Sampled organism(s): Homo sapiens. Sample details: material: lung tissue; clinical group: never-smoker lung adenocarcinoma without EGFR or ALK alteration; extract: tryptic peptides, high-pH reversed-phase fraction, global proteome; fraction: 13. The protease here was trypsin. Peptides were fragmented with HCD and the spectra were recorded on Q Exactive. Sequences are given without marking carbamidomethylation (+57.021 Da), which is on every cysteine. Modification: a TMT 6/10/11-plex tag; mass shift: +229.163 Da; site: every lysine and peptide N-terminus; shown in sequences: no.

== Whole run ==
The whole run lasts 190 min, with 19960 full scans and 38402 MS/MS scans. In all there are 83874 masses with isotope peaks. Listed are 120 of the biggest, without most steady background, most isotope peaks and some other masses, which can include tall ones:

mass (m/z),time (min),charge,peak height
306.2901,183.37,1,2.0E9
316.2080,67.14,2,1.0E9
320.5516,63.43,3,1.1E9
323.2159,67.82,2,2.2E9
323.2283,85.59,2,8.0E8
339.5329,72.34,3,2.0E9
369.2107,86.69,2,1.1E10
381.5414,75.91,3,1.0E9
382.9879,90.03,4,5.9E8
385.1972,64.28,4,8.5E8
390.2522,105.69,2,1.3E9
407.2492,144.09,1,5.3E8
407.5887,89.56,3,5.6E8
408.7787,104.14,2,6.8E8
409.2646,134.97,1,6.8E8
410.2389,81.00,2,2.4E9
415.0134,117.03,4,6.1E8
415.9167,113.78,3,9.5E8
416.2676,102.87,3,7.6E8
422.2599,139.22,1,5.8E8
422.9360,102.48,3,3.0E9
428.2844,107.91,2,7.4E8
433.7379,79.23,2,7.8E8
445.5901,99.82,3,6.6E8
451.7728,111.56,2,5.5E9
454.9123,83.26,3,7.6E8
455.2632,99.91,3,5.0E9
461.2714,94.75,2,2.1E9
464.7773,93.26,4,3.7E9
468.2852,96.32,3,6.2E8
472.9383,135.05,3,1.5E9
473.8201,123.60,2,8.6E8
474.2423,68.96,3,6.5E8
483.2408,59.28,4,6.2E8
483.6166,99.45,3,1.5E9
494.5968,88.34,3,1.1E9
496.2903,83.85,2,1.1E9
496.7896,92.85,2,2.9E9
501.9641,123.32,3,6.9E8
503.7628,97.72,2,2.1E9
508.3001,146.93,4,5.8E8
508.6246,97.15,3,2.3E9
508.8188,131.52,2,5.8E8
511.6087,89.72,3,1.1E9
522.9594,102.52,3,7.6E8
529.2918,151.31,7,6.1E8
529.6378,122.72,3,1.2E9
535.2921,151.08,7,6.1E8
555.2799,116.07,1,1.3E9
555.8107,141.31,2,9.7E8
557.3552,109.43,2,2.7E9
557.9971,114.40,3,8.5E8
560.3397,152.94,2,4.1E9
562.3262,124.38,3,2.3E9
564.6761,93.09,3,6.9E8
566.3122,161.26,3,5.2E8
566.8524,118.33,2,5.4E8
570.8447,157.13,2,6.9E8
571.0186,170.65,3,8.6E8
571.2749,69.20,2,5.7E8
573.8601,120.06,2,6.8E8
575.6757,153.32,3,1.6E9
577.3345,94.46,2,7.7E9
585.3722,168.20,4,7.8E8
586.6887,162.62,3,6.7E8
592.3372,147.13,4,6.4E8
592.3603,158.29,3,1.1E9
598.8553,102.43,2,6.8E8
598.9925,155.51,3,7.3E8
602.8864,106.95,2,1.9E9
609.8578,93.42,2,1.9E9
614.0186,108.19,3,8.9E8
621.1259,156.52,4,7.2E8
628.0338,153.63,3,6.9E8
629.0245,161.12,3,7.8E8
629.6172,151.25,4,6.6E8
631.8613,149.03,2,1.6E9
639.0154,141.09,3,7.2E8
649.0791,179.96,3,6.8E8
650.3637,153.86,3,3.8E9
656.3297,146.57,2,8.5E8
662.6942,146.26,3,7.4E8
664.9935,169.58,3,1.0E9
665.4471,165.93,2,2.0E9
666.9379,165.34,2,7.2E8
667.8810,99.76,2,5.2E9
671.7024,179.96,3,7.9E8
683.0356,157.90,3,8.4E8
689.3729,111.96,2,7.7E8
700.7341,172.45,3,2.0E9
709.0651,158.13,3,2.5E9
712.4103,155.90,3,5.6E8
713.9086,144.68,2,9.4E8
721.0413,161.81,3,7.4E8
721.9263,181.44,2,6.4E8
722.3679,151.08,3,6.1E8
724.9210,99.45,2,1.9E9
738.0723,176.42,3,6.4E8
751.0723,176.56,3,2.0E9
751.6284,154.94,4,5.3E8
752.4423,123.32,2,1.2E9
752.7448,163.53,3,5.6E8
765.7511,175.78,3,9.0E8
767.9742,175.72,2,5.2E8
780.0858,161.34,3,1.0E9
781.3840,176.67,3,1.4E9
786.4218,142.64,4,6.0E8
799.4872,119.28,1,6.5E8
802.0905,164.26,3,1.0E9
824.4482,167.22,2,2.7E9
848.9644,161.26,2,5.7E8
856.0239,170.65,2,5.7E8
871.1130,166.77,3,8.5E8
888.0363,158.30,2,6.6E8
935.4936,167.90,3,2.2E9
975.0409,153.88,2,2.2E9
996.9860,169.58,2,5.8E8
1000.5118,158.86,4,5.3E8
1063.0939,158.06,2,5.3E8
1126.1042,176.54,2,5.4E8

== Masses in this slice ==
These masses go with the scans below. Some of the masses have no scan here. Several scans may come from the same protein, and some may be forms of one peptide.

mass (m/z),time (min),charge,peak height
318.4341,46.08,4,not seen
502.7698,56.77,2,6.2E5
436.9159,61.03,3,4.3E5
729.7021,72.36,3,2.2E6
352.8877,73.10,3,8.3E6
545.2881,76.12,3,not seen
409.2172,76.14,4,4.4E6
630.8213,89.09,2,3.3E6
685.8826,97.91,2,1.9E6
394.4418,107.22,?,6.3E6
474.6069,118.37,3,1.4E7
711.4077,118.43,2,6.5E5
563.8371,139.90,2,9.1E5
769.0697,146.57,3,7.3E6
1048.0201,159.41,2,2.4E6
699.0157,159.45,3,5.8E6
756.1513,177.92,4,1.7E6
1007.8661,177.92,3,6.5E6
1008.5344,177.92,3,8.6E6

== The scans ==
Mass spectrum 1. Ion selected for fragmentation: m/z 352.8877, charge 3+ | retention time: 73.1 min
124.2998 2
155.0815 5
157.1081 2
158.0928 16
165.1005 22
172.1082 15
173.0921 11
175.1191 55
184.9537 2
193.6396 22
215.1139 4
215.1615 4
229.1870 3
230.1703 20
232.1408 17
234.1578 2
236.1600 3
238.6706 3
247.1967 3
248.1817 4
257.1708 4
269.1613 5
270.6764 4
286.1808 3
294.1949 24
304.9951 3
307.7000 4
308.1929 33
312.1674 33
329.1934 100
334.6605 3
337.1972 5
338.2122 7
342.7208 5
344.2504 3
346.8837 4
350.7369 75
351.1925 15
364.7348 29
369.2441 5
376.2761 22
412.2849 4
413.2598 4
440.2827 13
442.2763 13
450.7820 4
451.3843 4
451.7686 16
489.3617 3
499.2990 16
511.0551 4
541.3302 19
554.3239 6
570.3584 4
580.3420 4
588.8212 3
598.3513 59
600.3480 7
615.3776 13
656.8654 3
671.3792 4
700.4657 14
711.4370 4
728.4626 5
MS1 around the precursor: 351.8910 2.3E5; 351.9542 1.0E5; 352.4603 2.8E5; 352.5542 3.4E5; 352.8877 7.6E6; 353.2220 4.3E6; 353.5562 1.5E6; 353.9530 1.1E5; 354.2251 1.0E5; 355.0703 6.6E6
Candidates:
- TQRLPGR (95%)
Source protein: Mitochondrial calcium uniporter regulator 1 (MCUR1, Q96AQ8)
Ion assignments:
* 155.0815 = internal PG
* 157.1081 = y1-H2O
* 158.0928 = y1-NH3
* 165.1005 = y3^2
* 175.1191 = y1
* 215.1139 = y2-NH3
* 230.1703 = tag ion
* 232.1408 = y2
* 308.1929 = b3^2
* 312.1674 = y3-NH3
* 329.1934 = y3
* 346.8837 = prec-H2O^3
* 364.7348 = b4^2
* 413.2598 = b5^2
* 442.2763 = y4
* 598.3513 = b3-NH3
* 615.3776 = b3
* 700.4657 = a4
* 711.4370 = b4-NH3
* 728.4626 = b4

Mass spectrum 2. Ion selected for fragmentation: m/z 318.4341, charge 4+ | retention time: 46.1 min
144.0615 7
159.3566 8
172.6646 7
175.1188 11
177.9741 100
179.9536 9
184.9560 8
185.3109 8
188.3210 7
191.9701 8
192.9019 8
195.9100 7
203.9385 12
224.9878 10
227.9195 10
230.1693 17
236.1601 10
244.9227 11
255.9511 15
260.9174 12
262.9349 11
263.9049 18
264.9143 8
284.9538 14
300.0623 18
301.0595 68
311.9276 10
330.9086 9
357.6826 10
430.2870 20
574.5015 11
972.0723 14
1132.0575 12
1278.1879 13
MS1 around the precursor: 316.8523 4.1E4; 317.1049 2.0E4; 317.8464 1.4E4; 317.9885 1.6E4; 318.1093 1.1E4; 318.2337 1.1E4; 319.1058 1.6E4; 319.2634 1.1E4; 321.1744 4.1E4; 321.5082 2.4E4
Candidates: unassigned

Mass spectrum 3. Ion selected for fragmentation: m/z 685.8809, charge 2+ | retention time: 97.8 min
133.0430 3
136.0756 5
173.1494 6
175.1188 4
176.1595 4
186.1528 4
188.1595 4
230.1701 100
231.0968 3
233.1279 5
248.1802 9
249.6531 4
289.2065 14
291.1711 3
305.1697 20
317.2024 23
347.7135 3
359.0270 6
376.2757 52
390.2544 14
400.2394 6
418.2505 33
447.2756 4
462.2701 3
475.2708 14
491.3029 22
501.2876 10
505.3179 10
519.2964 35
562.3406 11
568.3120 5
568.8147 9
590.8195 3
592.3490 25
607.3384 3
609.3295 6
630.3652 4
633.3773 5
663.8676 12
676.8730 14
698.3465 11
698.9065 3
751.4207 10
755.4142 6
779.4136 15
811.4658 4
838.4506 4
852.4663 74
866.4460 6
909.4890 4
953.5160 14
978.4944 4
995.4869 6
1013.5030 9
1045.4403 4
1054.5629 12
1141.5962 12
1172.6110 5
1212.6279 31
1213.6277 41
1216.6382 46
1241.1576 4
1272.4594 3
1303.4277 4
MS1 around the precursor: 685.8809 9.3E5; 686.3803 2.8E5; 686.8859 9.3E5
Candidates:
- STTPYSEK (99%)
Source protein: RuvB-like 2 (RUVBL2, Q9Y230)
Ion assignments:
* 136.0756 = immonium Y
* 230.1701 = tag ion
* 289.2065 = a1
* 317.2024 = b1
* 376.2757 = y1
* 390.2544 = a2
* 400.2394 = b2-H2O
* 418.2505 = b2
* 491.3029 = a3
* 501.2876 = b3-H2O
* 505.3179 = y2
* 519.2964 = b3
* 592.3490 = y3
* 676.8730 = prec-H2O^2
* 751.4207 = a5
* 755.4142 = y4
* 779.4136 = b5
* 838.4506 = a6
* 852.4663 = y5
* 866.4460 = b6
* 953.5160 = y6
* 995.4869 = b7
* 1054.5629 = y7

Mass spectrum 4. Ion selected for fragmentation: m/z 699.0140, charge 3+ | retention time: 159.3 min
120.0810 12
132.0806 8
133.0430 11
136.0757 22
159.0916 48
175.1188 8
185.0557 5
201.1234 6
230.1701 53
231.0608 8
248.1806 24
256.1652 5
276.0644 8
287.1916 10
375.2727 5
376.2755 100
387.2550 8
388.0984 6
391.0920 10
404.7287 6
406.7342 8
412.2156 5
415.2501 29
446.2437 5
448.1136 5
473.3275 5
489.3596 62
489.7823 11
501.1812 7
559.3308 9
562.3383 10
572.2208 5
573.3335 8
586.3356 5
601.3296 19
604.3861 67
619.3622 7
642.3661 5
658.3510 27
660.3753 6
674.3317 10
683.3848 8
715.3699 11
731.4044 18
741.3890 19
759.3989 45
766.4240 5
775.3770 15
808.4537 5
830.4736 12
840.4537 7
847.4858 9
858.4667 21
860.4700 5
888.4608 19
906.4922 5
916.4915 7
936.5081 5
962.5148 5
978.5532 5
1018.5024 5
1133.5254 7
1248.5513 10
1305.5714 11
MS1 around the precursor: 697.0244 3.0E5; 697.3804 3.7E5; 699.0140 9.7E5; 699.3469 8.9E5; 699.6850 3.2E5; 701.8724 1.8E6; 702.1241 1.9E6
Candidates:
- GQWGTVCDDGWDIK (99%)
Source protein: CD5 antigen-like (CD5L, O43866)
Ion assignments:
* 133.0430 = immonium C(cam)
* 159.0916 = immonium W
* 201.1234 = internal TV
* 230.1701 = tag ion
* 231.0608 = internal DD
* 276.0644 = internal CD
* 287.1916 = b1
* 376.2755 = y1
* 387.2550 = a2
* 391.0920 = internal CDD
* 415.2501 = b2
* 448.1136 = internal CDDG
* 489.3596 = y2
* 573.3335 = a3
* 601.3296 = b3
* 604.3861 = y3
* 658.3510 = b4
* 731.4044 = a5
* 741.3890 = b5-H2O
* 759.3989 = b5
* 830.4736 = a6
* 840.4537 = b6-H2O
* 847.4858 = y5
* 858.4667 = b6
* 962.5148 = y6
* 1018.5024 = b7
* 1133.5254 = b8
* 1248.5513 = b9
* 1305.5714 = b10

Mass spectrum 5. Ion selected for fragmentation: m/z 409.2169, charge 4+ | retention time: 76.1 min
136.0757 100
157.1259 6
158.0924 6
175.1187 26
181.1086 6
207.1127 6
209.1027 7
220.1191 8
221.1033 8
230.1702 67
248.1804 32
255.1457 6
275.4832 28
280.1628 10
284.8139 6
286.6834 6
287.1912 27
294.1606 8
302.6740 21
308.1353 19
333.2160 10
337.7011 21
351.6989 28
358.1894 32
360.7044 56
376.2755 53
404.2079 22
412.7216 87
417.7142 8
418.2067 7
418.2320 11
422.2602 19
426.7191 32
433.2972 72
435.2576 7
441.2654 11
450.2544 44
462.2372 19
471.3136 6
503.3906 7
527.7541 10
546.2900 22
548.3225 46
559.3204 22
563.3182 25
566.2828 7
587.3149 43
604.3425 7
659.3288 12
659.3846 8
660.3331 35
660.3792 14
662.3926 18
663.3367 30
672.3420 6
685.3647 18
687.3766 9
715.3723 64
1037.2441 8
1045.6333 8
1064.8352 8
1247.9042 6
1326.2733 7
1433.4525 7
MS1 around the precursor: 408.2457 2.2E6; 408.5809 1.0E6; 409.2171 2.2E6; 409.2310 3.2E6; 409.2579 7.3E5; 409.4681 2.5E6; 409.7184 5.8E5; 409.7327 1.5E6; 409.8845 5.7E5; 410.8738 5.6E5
Candidates:
- GYHQHAYDGK (99%)
Source protein: HLA class I histocompatibility antigen, alpha chain F (HLA-F, P30511)
Ion assignments:
* 136.0757 = immonium Y
* 181.1086 = internal HA-CO
* 209.1027 = internal HA
* 230.1702 = tag ion
* 284.8139 = b5^3
* 287.1912 = b1
* 294.1606 = b3^2
* 358.1894 = b4^2
* 376.2755 = y1
* 417.7142 = b5-H2O^2
* 418.2067 = b5-NH3^2
* 422.2602 = a2
* 426.7191 = b5^2
* 433.2972 = y2
* 450.2544 = b2
* 462.2372 = b6^2
* 548.3225 = y3
* 559.3204 = a3
* 587.3149 = b3
* 687.3766 = a4
* 715.3723 = b4

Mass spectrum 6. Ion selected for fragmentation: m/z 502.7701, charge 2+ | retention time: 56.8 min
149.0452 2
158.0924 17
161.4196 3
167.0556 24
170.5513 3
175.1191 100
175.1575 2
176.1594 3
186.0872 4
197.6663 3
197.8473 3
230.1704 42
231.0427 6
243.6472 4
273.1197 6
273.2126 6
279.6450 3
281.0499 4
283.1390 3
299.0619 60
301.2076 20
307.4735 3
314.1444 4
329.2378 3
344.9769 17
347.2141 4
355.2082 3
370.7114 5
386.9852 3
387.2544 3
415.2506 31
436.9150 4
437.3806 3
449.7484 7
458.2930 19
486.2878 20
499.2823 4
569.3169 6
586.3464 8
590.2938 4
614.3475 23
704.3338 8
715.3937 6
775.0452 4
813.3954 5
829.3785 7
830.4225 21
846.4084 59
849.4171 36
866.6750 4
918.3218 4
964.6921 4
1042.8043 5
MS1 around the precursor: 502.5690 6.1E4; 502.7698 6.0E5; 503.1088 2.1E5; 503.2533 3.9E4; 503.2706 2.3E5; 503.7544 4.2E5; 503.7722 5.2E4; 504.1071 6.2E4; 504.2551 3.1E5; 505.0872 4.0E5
Candidates:
- ANAQTDR (99%)
Source protein: HLA class I histocompatibility antigen, alpha chain F (HLA-F, P30511)
Ion assignments:
* 158.0924 = y1-NH3
* 175.1191 = y1
* 186.0872 = internal NA
* 230.1704 = tag ion
* 273.1197 = y2-NH3
* 273.2126 = a1
* 301.2076 = b1
* 314.1444 = internal NAQ
* 387.2544 = a2
* 415.2506 = b2
* 458.2930 = a3
* 486.2878 = b3
* 590.2938 = y5
* 614.3475 = b4
* 704.3338 = y6
* 715.3937 = b5
* 813.3954 = b6-NH3
* 830.4225 = b6

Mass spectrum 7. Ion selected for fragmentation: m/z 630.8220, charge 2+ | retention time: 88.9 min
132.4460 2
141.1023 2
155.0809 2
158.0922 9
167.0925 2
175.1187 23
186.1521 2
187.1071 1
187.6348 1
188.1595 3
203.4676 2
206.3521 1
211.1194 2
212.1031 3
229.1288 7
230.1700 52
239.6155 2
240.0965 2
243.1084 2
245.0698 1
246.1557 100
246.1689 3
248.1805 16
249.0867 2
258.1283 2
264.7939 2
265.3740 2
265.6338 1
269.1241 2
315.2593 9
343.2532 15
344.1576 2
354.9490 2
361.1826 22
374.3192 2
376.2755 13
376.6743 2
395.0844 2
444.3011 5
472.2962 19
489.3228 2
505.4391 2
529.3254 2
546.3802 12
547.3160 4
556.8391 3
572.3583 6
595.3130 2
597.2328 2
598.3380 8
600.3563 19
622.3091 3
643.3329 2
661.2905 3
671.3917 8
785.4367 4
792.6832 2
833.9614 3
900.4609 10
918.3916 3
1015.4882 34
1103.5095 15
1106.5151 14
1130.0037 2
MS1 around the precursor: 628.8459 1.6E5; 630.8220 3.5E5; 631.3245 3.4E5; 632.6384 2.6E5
Candidates:
- LEQANDDAR (99%)
Source protein: Trafficking protein particle complex subunit 5 (TRAPPC5, Q8IUR0)
Ion assignments:
* 158.0922 = y1-NH3
* 175.1187 = y1
* 229.1288 = y2-NH3
* 230.1700 = tag ion
* 246.1557 = y2
* 315.2593 = a1
* 343.2532 = b1
* 344.1576 = y3-NH3
* 361.1826 = y3
* 444.3011 = a2
* 472.2962 = b2
* 572.3583 = a3
* 600.3563 = b3
* 622.3091 = prec-NH3^2
* 661.2905 = y6
* 671.3917 = b4
* 785.4367 = b5
* 900.4609 = b6
* 918.3916 = y8
* 1015.4882 = b7

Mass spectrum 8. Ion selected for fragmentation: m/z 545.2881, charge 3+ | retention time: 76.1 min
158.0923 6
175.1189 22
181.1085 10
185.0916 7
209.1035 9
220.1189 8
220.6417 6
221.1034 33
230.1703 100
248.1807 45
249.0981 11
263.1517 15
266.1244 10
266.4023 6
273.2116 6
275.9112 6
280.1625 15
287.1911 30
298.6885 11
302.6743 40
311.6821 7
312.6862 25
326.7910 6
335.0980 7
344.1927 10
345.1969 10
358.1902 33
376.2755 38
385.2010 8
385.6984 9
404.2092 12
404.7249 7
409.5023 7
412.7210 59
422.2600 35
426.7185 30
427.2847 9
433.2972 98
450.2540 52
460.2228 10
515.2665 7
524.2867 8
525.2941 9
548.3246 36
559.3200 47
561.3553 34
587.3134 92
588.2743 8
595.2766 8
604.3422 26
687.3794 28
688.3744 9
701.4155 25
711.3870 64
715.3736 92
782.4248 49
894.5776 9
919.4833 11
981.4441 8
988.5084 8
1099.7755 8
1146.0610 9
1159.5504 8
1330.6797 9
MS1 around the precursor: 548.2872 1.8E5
Same neutral mass as scan 5, in a different charge state and at about the same time. The peaks in common include scan 5's b2, b3, b4, b4^2, b5^2, y1, y2 and y3.
Candidates:
- GYHQHAYDGK (99%)
Source protein: HLA class I histocompatibility antigen, alpha chain F (HLA-F, P30511)
Ion assignments:
* 181.1085 = internal HA-CO
* 209.1035 = internal HA
* 230.1703 = tag ion
* 266.1244 = internal HQ
* 287.1911 = b1
* 358.1902 = b4^2
* 376.2755 = y1
* 422.2600 = a2
* 426.7185 = b5^2
* 433.2972 = y2
* 450.2540 = b2
* 515.2665 = y7-H2O^2
* 548.3246 = y3
* 559.3200 = a3
* 587.3134 = b3
* 687.3794 = a4
* 711.3870 = y4
* 715.3736 = b4
* 782.4248 = y5
* 919.4833 = y6

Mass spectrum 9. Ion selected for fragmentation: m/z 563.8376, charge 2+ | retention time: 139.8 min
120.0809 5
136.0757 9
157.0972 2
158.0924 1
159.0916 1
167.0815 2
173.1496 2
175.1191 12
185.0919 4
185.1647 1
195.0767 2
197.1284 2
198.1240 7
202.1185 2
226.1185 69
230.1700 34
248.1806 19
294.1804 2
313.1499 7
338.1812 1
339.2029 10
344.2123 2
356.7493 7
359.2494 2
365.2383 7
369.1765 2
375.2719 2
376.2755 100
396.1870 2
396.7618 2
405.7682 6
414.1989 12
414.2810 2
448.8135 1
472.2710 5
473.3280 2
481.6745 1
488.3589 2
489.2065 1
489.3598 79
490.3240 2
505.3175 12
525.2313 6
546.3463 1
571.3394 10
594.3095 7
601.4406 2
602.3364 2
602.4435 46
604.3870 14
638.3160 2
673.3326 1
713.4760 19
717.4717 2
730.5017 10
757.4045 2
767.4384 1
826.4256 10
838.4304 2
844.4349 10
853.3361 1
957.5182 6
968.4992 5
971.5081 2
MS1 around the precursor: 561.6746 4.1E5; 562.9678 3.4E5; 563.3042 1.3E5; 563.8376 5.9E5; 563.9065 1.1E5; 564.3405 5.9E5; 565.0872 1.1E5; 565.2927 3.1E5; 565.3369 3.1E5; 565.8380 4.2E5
Candidates: not identified

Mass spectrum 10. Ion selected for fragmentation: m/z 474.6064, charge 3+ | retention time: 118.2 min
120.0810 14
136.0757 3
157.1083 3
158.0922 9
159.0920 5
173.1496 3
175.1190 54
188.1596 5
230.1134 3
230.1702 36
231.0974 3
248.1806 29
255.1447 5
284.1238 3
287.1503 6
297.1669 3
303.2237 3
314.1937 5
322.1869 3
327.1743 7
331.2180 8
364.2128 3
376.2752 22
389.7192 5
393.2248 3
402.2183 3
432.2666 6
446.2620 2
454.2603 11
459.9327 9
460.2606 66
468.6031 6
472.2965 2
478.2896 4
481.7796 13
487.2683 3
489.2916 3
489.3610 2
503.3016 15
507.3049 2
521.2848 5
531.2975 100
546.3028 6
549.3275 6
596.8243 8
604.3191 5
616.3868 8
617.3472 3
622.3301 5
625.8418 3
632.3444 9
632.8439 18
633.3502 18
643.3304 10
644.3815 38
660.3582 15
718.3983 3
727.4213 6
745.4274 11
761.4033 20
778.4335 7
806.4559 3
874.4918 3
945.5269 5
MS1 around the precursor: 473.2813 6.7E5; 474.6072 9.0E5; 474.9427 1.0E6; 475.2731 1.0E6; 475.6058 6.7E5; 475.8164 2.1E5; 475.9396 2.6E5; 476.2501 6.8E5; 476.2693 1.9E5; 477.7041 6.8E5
Candidates:
- TEALTQAFRR (99%)
Source protein: RuvB-like 2 (RUVBL2, Q9Y230)
Ion assignments:
* 120.0810 = immonium F
* 157.1083 = y1-H2O
* 158.0922 = y1-NH3
* 175.1190 = y1
* 230.1134 = internal TQ
* 230.1702 = tag ion
* 303.2237 = a1
* 314.1937 = y2-NH3
* 331.2180 = b1
* 389.7192 = y6^2
* 432.2666 = a2
* 446.2620 = y7^2
* 460.2606 = b2
* 468.6031 = prec-H2O^3
* 478.2896 = y3
* 481.7796 = y8^2
* 503.3016 = a3
* 531.2975 = b3
* 546.3028 = y9^2
* 549.3275 = y4
* 616.3868 = a4
* 644.3815 = b4
* 660.3582 = y5-NH3
* 727.4213 = b5-H2O
* 745.4274 = b5
* 761.4033 = y6-NH3
* 778.4335 = y6
* 874.4918 = y7-NH3
* 945.5269 = y8-NH3

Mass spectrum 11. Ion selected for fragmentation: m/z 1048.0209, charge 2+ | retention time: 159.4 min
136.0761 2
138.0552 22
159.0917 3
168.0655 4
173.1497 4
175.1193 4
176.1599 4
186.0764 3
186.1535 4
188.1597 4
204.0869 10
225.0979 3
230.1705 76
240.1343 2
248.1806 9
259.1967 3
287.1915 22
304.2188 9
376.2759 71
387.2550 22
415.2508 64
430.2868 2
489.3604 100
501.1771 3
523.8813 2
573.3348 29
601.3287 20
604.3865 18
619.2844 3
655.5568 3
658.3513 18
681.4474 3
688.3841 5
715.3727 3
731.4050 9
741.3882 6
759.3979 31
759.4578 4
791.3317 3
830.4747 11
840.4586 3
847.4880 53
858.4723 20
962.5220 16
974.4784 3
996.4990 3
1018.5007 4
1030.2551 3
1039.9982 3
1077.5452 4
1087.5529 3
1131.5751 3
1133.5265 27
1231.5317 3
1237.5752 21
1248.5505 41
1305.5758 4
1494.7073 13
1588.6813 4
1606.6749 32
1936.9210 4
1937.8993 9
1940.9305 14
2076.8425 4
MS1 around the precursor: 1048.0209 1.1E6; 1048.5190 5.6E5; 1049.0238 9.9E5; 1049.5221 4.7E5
Same neutral mass as scan 4, in a different charge state and at about the same time. Recurring here: that scan's b8, b9, b10, y1, y2, y3, y5 and y6.
Candidates:
- GQWGTVCDDGWDIK (99%)
Source protein: CD5 antigen-like (CD5L, O43866)
Ion assignments:
* 159.0917 = immonium W
* 230.1705 = tag ion
* 259.1967 = a1
* 287.1915 = b1
* 376.2759 = y1
* 387.2550 = a2
* 415.2508 = b2
* 489.3604 = y2
* 573.3348 = a3
* 601.3287 = b3
* 604.3865 = y3
* 619.2844 = y8^2
* 658.3513 = b4
* 731.4050 = a5
* 741.3882 = b5-H2O
* 759.3979 = b5
* 830.4747 = a6
* 840.4586 = b6-H2O
* 847.4880 = y5
* 858.4723 = b6
* 962.5220 = y6
* 1018.5007 = b7
* 1077.5452 = y7
* 1133.5265 = b8
* 1231.5317 = b9-NH3
* 1237.5752 = y8
* 1248.5505 = b9
* 1305.5758 = b10
* 1494.7073 = y11
* 1588.6813 = b12-H2O
* 1606.6749 = b12

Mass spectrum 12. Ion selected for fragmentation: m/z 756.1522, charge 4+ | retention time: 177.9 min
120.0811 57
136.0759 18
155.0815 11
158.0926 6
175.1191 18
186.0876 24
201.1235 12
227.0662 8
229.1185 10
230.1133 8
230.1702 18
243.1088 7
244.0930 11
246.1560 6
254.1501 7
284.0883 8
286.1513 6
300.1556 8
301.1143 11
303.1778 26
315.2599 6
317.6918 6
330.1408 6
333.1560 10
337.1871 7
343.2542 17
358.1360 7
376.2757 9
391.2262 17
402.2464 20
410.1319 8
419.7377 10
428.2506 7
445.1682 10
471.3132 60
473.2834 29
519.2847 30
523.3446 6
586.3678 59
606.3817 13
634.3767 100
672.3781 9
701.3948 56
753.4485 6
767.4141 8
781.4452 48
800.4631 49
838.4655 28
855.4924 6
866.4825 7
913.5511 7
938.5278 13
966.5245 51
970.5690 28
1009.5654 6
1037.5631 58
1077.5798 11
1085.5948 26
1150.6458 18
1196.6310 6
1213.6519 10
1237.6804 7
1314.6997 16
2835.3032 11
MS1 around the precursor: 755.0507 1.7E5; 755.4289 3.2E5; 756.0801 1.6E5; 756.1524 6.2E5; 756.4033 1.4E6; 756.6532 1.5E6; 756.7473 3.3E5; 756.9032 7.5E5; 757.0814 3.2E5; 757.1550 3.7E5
Candidates:
- LQYFGQALSGGQDLTQDGLVDLAVGAR (99%)
Source protein: Integrin alpha-X (ITGAX, P20702)
Ion assignments:
* 120.0811 = immonium F
* 136.0759 = immonium Y
* 158.0926 = y1-NH3
* 175.1191 = y1
* 186.0876 = internal GQ
* 201.1235 = internal LS
* 229.1185 = internal DL
* 230.1133 = internal TQ
* 230.1702 = tag ion
* 243.1088 = internal GGQ
* 244.0930 = internal QD
* 246.1560 = y2
* 286.1513 = y3-NH3
* 300.1556 = internal DLA
* 301.1143 = internal GQD
* 303.1778 = y3
* 315.2599 = a1
* 330.1408 = internal SGGQ
* 333.1560 = internal FGQ
* 343.2542 = b1
* 358.1360 = internal GGQD
* 402.2464 = y4
* 471.3132 = b2
* 473.2834 = y5
* 586.3678 = y6
* 606.3817 = a3
* 634.3767 = b3
* 701.3948 = y7
* 753.4485 = a4
* 781.4452 = b4
* 800.4631 = y8
* 838.4655 = b5
* 913.5511 = y9
* 938.5278 = a6
* 966.5245 = b6
* 970.5690 = y10
* 1009.5654 = a7
* 1037.5631 = b7
* 1085.5948 = y11
* 1150.6458 = b8
* 1196.6310 = y12-NH3
* 1213.6519 = y12
* 1237.6804 = b9
* 1314.6997 = y13

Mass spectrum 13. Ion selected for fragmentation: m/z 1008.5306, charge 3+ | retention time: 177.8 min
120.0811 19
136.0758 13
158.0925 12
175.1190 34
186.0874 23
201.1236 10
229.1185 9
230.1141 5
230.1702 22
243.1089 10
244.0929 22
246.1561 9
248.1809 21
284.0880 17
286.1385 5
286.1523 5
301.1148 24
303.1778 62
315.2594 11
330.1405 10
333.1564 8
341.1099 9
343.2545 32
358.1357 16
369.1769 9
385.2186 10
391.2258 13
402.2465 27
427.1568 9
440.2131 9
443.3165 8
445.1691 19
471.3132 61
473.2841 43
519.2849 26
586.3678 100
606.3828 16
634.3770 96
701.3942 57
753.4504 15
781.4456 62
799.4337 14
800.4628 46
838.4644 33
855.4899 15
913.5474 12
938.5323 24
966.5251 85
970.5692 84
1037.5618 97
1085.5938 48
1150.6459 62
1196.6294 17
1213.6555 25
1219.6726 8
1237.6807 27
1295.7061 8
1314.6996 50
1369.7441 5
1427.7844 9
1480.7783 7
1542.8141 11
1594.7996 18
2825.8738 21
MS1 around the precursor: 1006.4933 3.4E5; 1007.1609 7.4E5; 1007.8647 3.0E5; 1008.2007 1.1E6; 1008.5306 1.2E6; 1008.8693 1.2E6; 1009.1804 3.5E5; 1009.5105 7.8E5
Candidates:
- LQYFGQALSGGQDLTQDGLVDLAVGAR picked at isotope +2 (90%)
- LQYFGQALSGGQ[Deamidated]DLTQDGLVDLAVGAR picked at isotope +1 (10%)
Source protein: Integrin alpha-X (ITGAX, P20702)
Ion assignments, taking the likeliest candidate:
* 120.0811 = immonium F
* 136.0758 = immonium Y
* 158.0925 = y1-NH3
* 175.1190 = y1
* 186.0874 = internal GQ
* 201.1236 = internal LS
* 229.1185 = internal DL
* 230.1141 = internal TQ
* 230.1702 = tag ion
* 243.1089 = internal GGQ
* 244.0929 = internal QD
* 246.1561 = y2
* 286.1385 = internal DGL
* 286.1523 = y3-NH3
* 301.1148 = internal GQD
* 303.1778 = y3
* 315.2594 = a1
* 330.1405 = internal SGGQ
* 333.1564 = internal FGQ
* 343.2545 = b1
* 358.1357 = internal GGQD
* 385.2186 = y4-NH3
* 402.2465 = y4
* 443.3165 = a2
* 471.3132 = b2
* 473.2841 = y5
* 586.3678 = y6
* 606.3828 = a3
* 634.3770 = b3
* 701.3942 = y7
* 753.4504 = a4
* 781.4456 = b4
* 800.4628 = y8
* 838.4644 = b5
* 913.5474 = y9
* 938.5323 = a6
* 966.5251 = b6
* 970.5692 = y10
* 1037.5618 = b7
* 1085.5938 = y11
* 1150.6459 = b8
* 1196.6294 = y12-NH3
* 1213.6555 = y12
* 1219.6726 = b9-H2O
* 1237.6807 = b9
* 1314.6996 = y13
* 1427.7844 = y14
* 1542.8141 = y15
* 1594.7996 = b13

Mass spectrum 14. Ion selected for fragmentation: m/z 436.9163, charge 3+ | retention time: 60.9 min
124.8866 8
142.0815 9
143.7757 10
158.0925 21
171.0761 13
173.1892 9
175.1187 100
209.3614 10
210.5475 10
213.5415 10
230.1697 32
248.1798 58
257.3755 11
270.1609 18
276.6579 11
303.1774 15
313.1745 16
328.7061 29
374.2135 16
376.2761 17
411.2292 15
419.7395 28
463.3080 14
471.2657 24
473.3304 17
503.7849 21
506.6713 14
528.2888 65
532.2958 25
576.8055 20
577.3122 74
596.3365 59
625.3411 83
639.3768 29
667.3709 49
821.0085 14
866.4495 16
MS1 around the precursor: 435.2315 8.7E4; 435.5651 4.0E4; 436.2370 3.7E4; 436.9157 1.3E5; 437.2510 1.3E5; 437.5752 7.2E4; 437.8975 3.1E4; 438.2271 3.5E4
Candidates:
- GRP[Oxidation]GAPGPAGAR (70%)
Source protein: Collagen alpha-1(I) chain (COL1A1, P02452), if the peptide is right
Ion assignments:
* 158.0925 = y1-NH3
* 171.0761 = internal P[Oxidation]G
* 175.1187 = y1
* 230.1697 = tag ion
* 270.1609 = b3-NH3^2
* 303.1774 = y3
* 313.1745 = y7^2
* 374.2135 = y4
* 411.2292 = b7-NH3^2
* 419.7395 = b7^2
* 471.2657 = y5
* 503.7849 = b9^2
* 528.2888 = y6
* 532.2958 = b10^2
* 596.3365 = b4-NH3
* 625.3411 = y7
* 667.3709 = b5-NH3
* 866.4495 = y10

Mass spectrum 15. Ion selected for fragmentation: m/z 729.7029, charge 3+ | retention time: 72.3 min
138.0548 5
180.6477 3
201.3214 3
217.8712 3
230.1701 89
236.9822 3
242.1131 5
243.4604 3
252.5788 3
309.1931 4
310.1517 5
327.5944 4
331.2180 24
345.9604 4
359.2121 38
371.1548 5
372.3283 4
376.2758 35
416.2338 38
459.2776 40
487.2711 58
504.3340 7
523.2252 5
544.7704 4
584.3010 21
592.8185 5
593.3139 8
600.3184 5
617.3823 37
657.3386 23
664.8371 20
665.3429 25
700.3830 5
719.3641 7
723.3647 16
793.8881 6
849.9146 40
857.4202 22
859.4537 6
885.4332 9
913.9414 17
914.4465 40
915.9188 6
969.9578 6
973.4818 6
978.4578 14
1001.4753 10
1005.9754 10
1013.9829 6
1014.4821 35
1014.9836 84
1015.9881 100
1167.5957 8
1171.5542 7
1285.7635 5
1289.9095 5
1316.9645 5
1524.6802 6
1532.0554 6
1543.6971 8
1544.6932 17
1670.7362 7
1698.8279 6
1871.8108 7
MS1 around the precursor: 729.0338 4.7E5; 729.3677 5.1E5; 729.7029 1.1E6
Candidates:
- EGAP[Oxidation]GAEGSPGRDGSP[Oxidation]GAK (75%)
Source protein: Collagen alpha-1(I) chain (COL1A1, P02452), if the peptide is right
Ion assignments:
* 230.1701 = tag ion
* 242.1131 = internal GAP[Oxidation]
* 309.1931 = y4^2
* 331.2180 = a1
* 359.2121 = b1
* 371.1548 = internal P[Oxidation]GAE
* 376.2758 = y1
* 416.2338 = b2
* 459.2776 = a3
* 487.2711 = b3
* 504.3340 = y3
* 600.3184 = b4
* 617.3823 = y4
* 657.3386 = b5
* 857.4202 = b7
* 914.4465 = b8
* 973.4818 = a9
* 1001.4753 = b9

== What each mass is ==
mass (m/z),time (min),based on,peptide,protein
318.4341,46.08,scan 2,no label,-
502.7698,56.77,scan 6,ANAQTDR,HLA-F
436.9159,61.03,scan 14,GRP[Oxidation]GAPGPAGAR (uncertain),"COL1A1, if the peptide is right"
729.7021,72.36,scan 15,EGAP[Oxidation]GAEGSPGRDGSP[Oxidation]GAK (uncertain),"COL1A1, if the peptide is right"
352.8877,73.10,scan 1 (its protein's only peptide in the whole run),TQRLPGR,MCUR1 (rests on one peptide)
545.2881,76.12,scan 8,GYHQHAYDGK,HLA-F
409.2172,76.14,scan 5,GYHQHAYDGK,HLA-F
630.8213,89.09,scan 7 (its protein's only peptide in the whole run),LEQANDDAR,TRAPPC5 (rests on one peptide)
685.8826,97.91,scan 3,STTPYSEK,RUVBL2
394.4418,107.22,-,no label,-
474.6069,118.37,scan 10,TEALTQAFRR,RUVBL2
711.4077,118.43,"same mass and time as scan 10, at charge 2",TEALTQAFRR,RUVBL2
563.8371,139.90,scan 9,no label,-
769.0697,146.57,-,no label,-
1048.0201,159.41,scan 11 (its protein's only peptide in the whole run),GQWGTVCDDGWDIK,CD5L (rests on one peptide)
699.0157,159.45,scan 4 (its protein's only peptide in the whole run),GQWGTVCDDGWDIK,CD5L (rests on one peptide)
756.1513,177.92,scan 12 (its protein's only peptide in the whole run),LQYFGQALSGGQDLTQDGLVDLAVGAR,ITGAX (rests on one peptide)
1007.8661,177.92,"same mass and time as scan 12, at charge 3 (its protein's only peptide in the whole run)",LQYFGQALSGGQDLTQDGLVDLAVGAR,ITGAX (rests on one peptide)
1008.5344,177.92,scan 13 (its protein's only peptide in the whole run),LQYFGQALSGGQDLTQDGLVDLAVGAR picked at isotope +2,ITGAX (rests on one peptide)

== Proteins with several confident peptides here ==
- Scans 3 and 10: 2 peptides of RuvB-like 2 (RUVBL2, Q9Y230). These scans cover residues 116-125 and 358-365 of its 463 residues.
- Scans 5, 6 and 8: 2 peptides of HLA class I histocompatibility antigen, alpha chain F (HLA-F, P30511). These scans cover residues 90-96 and 133-142 of its 346 residues.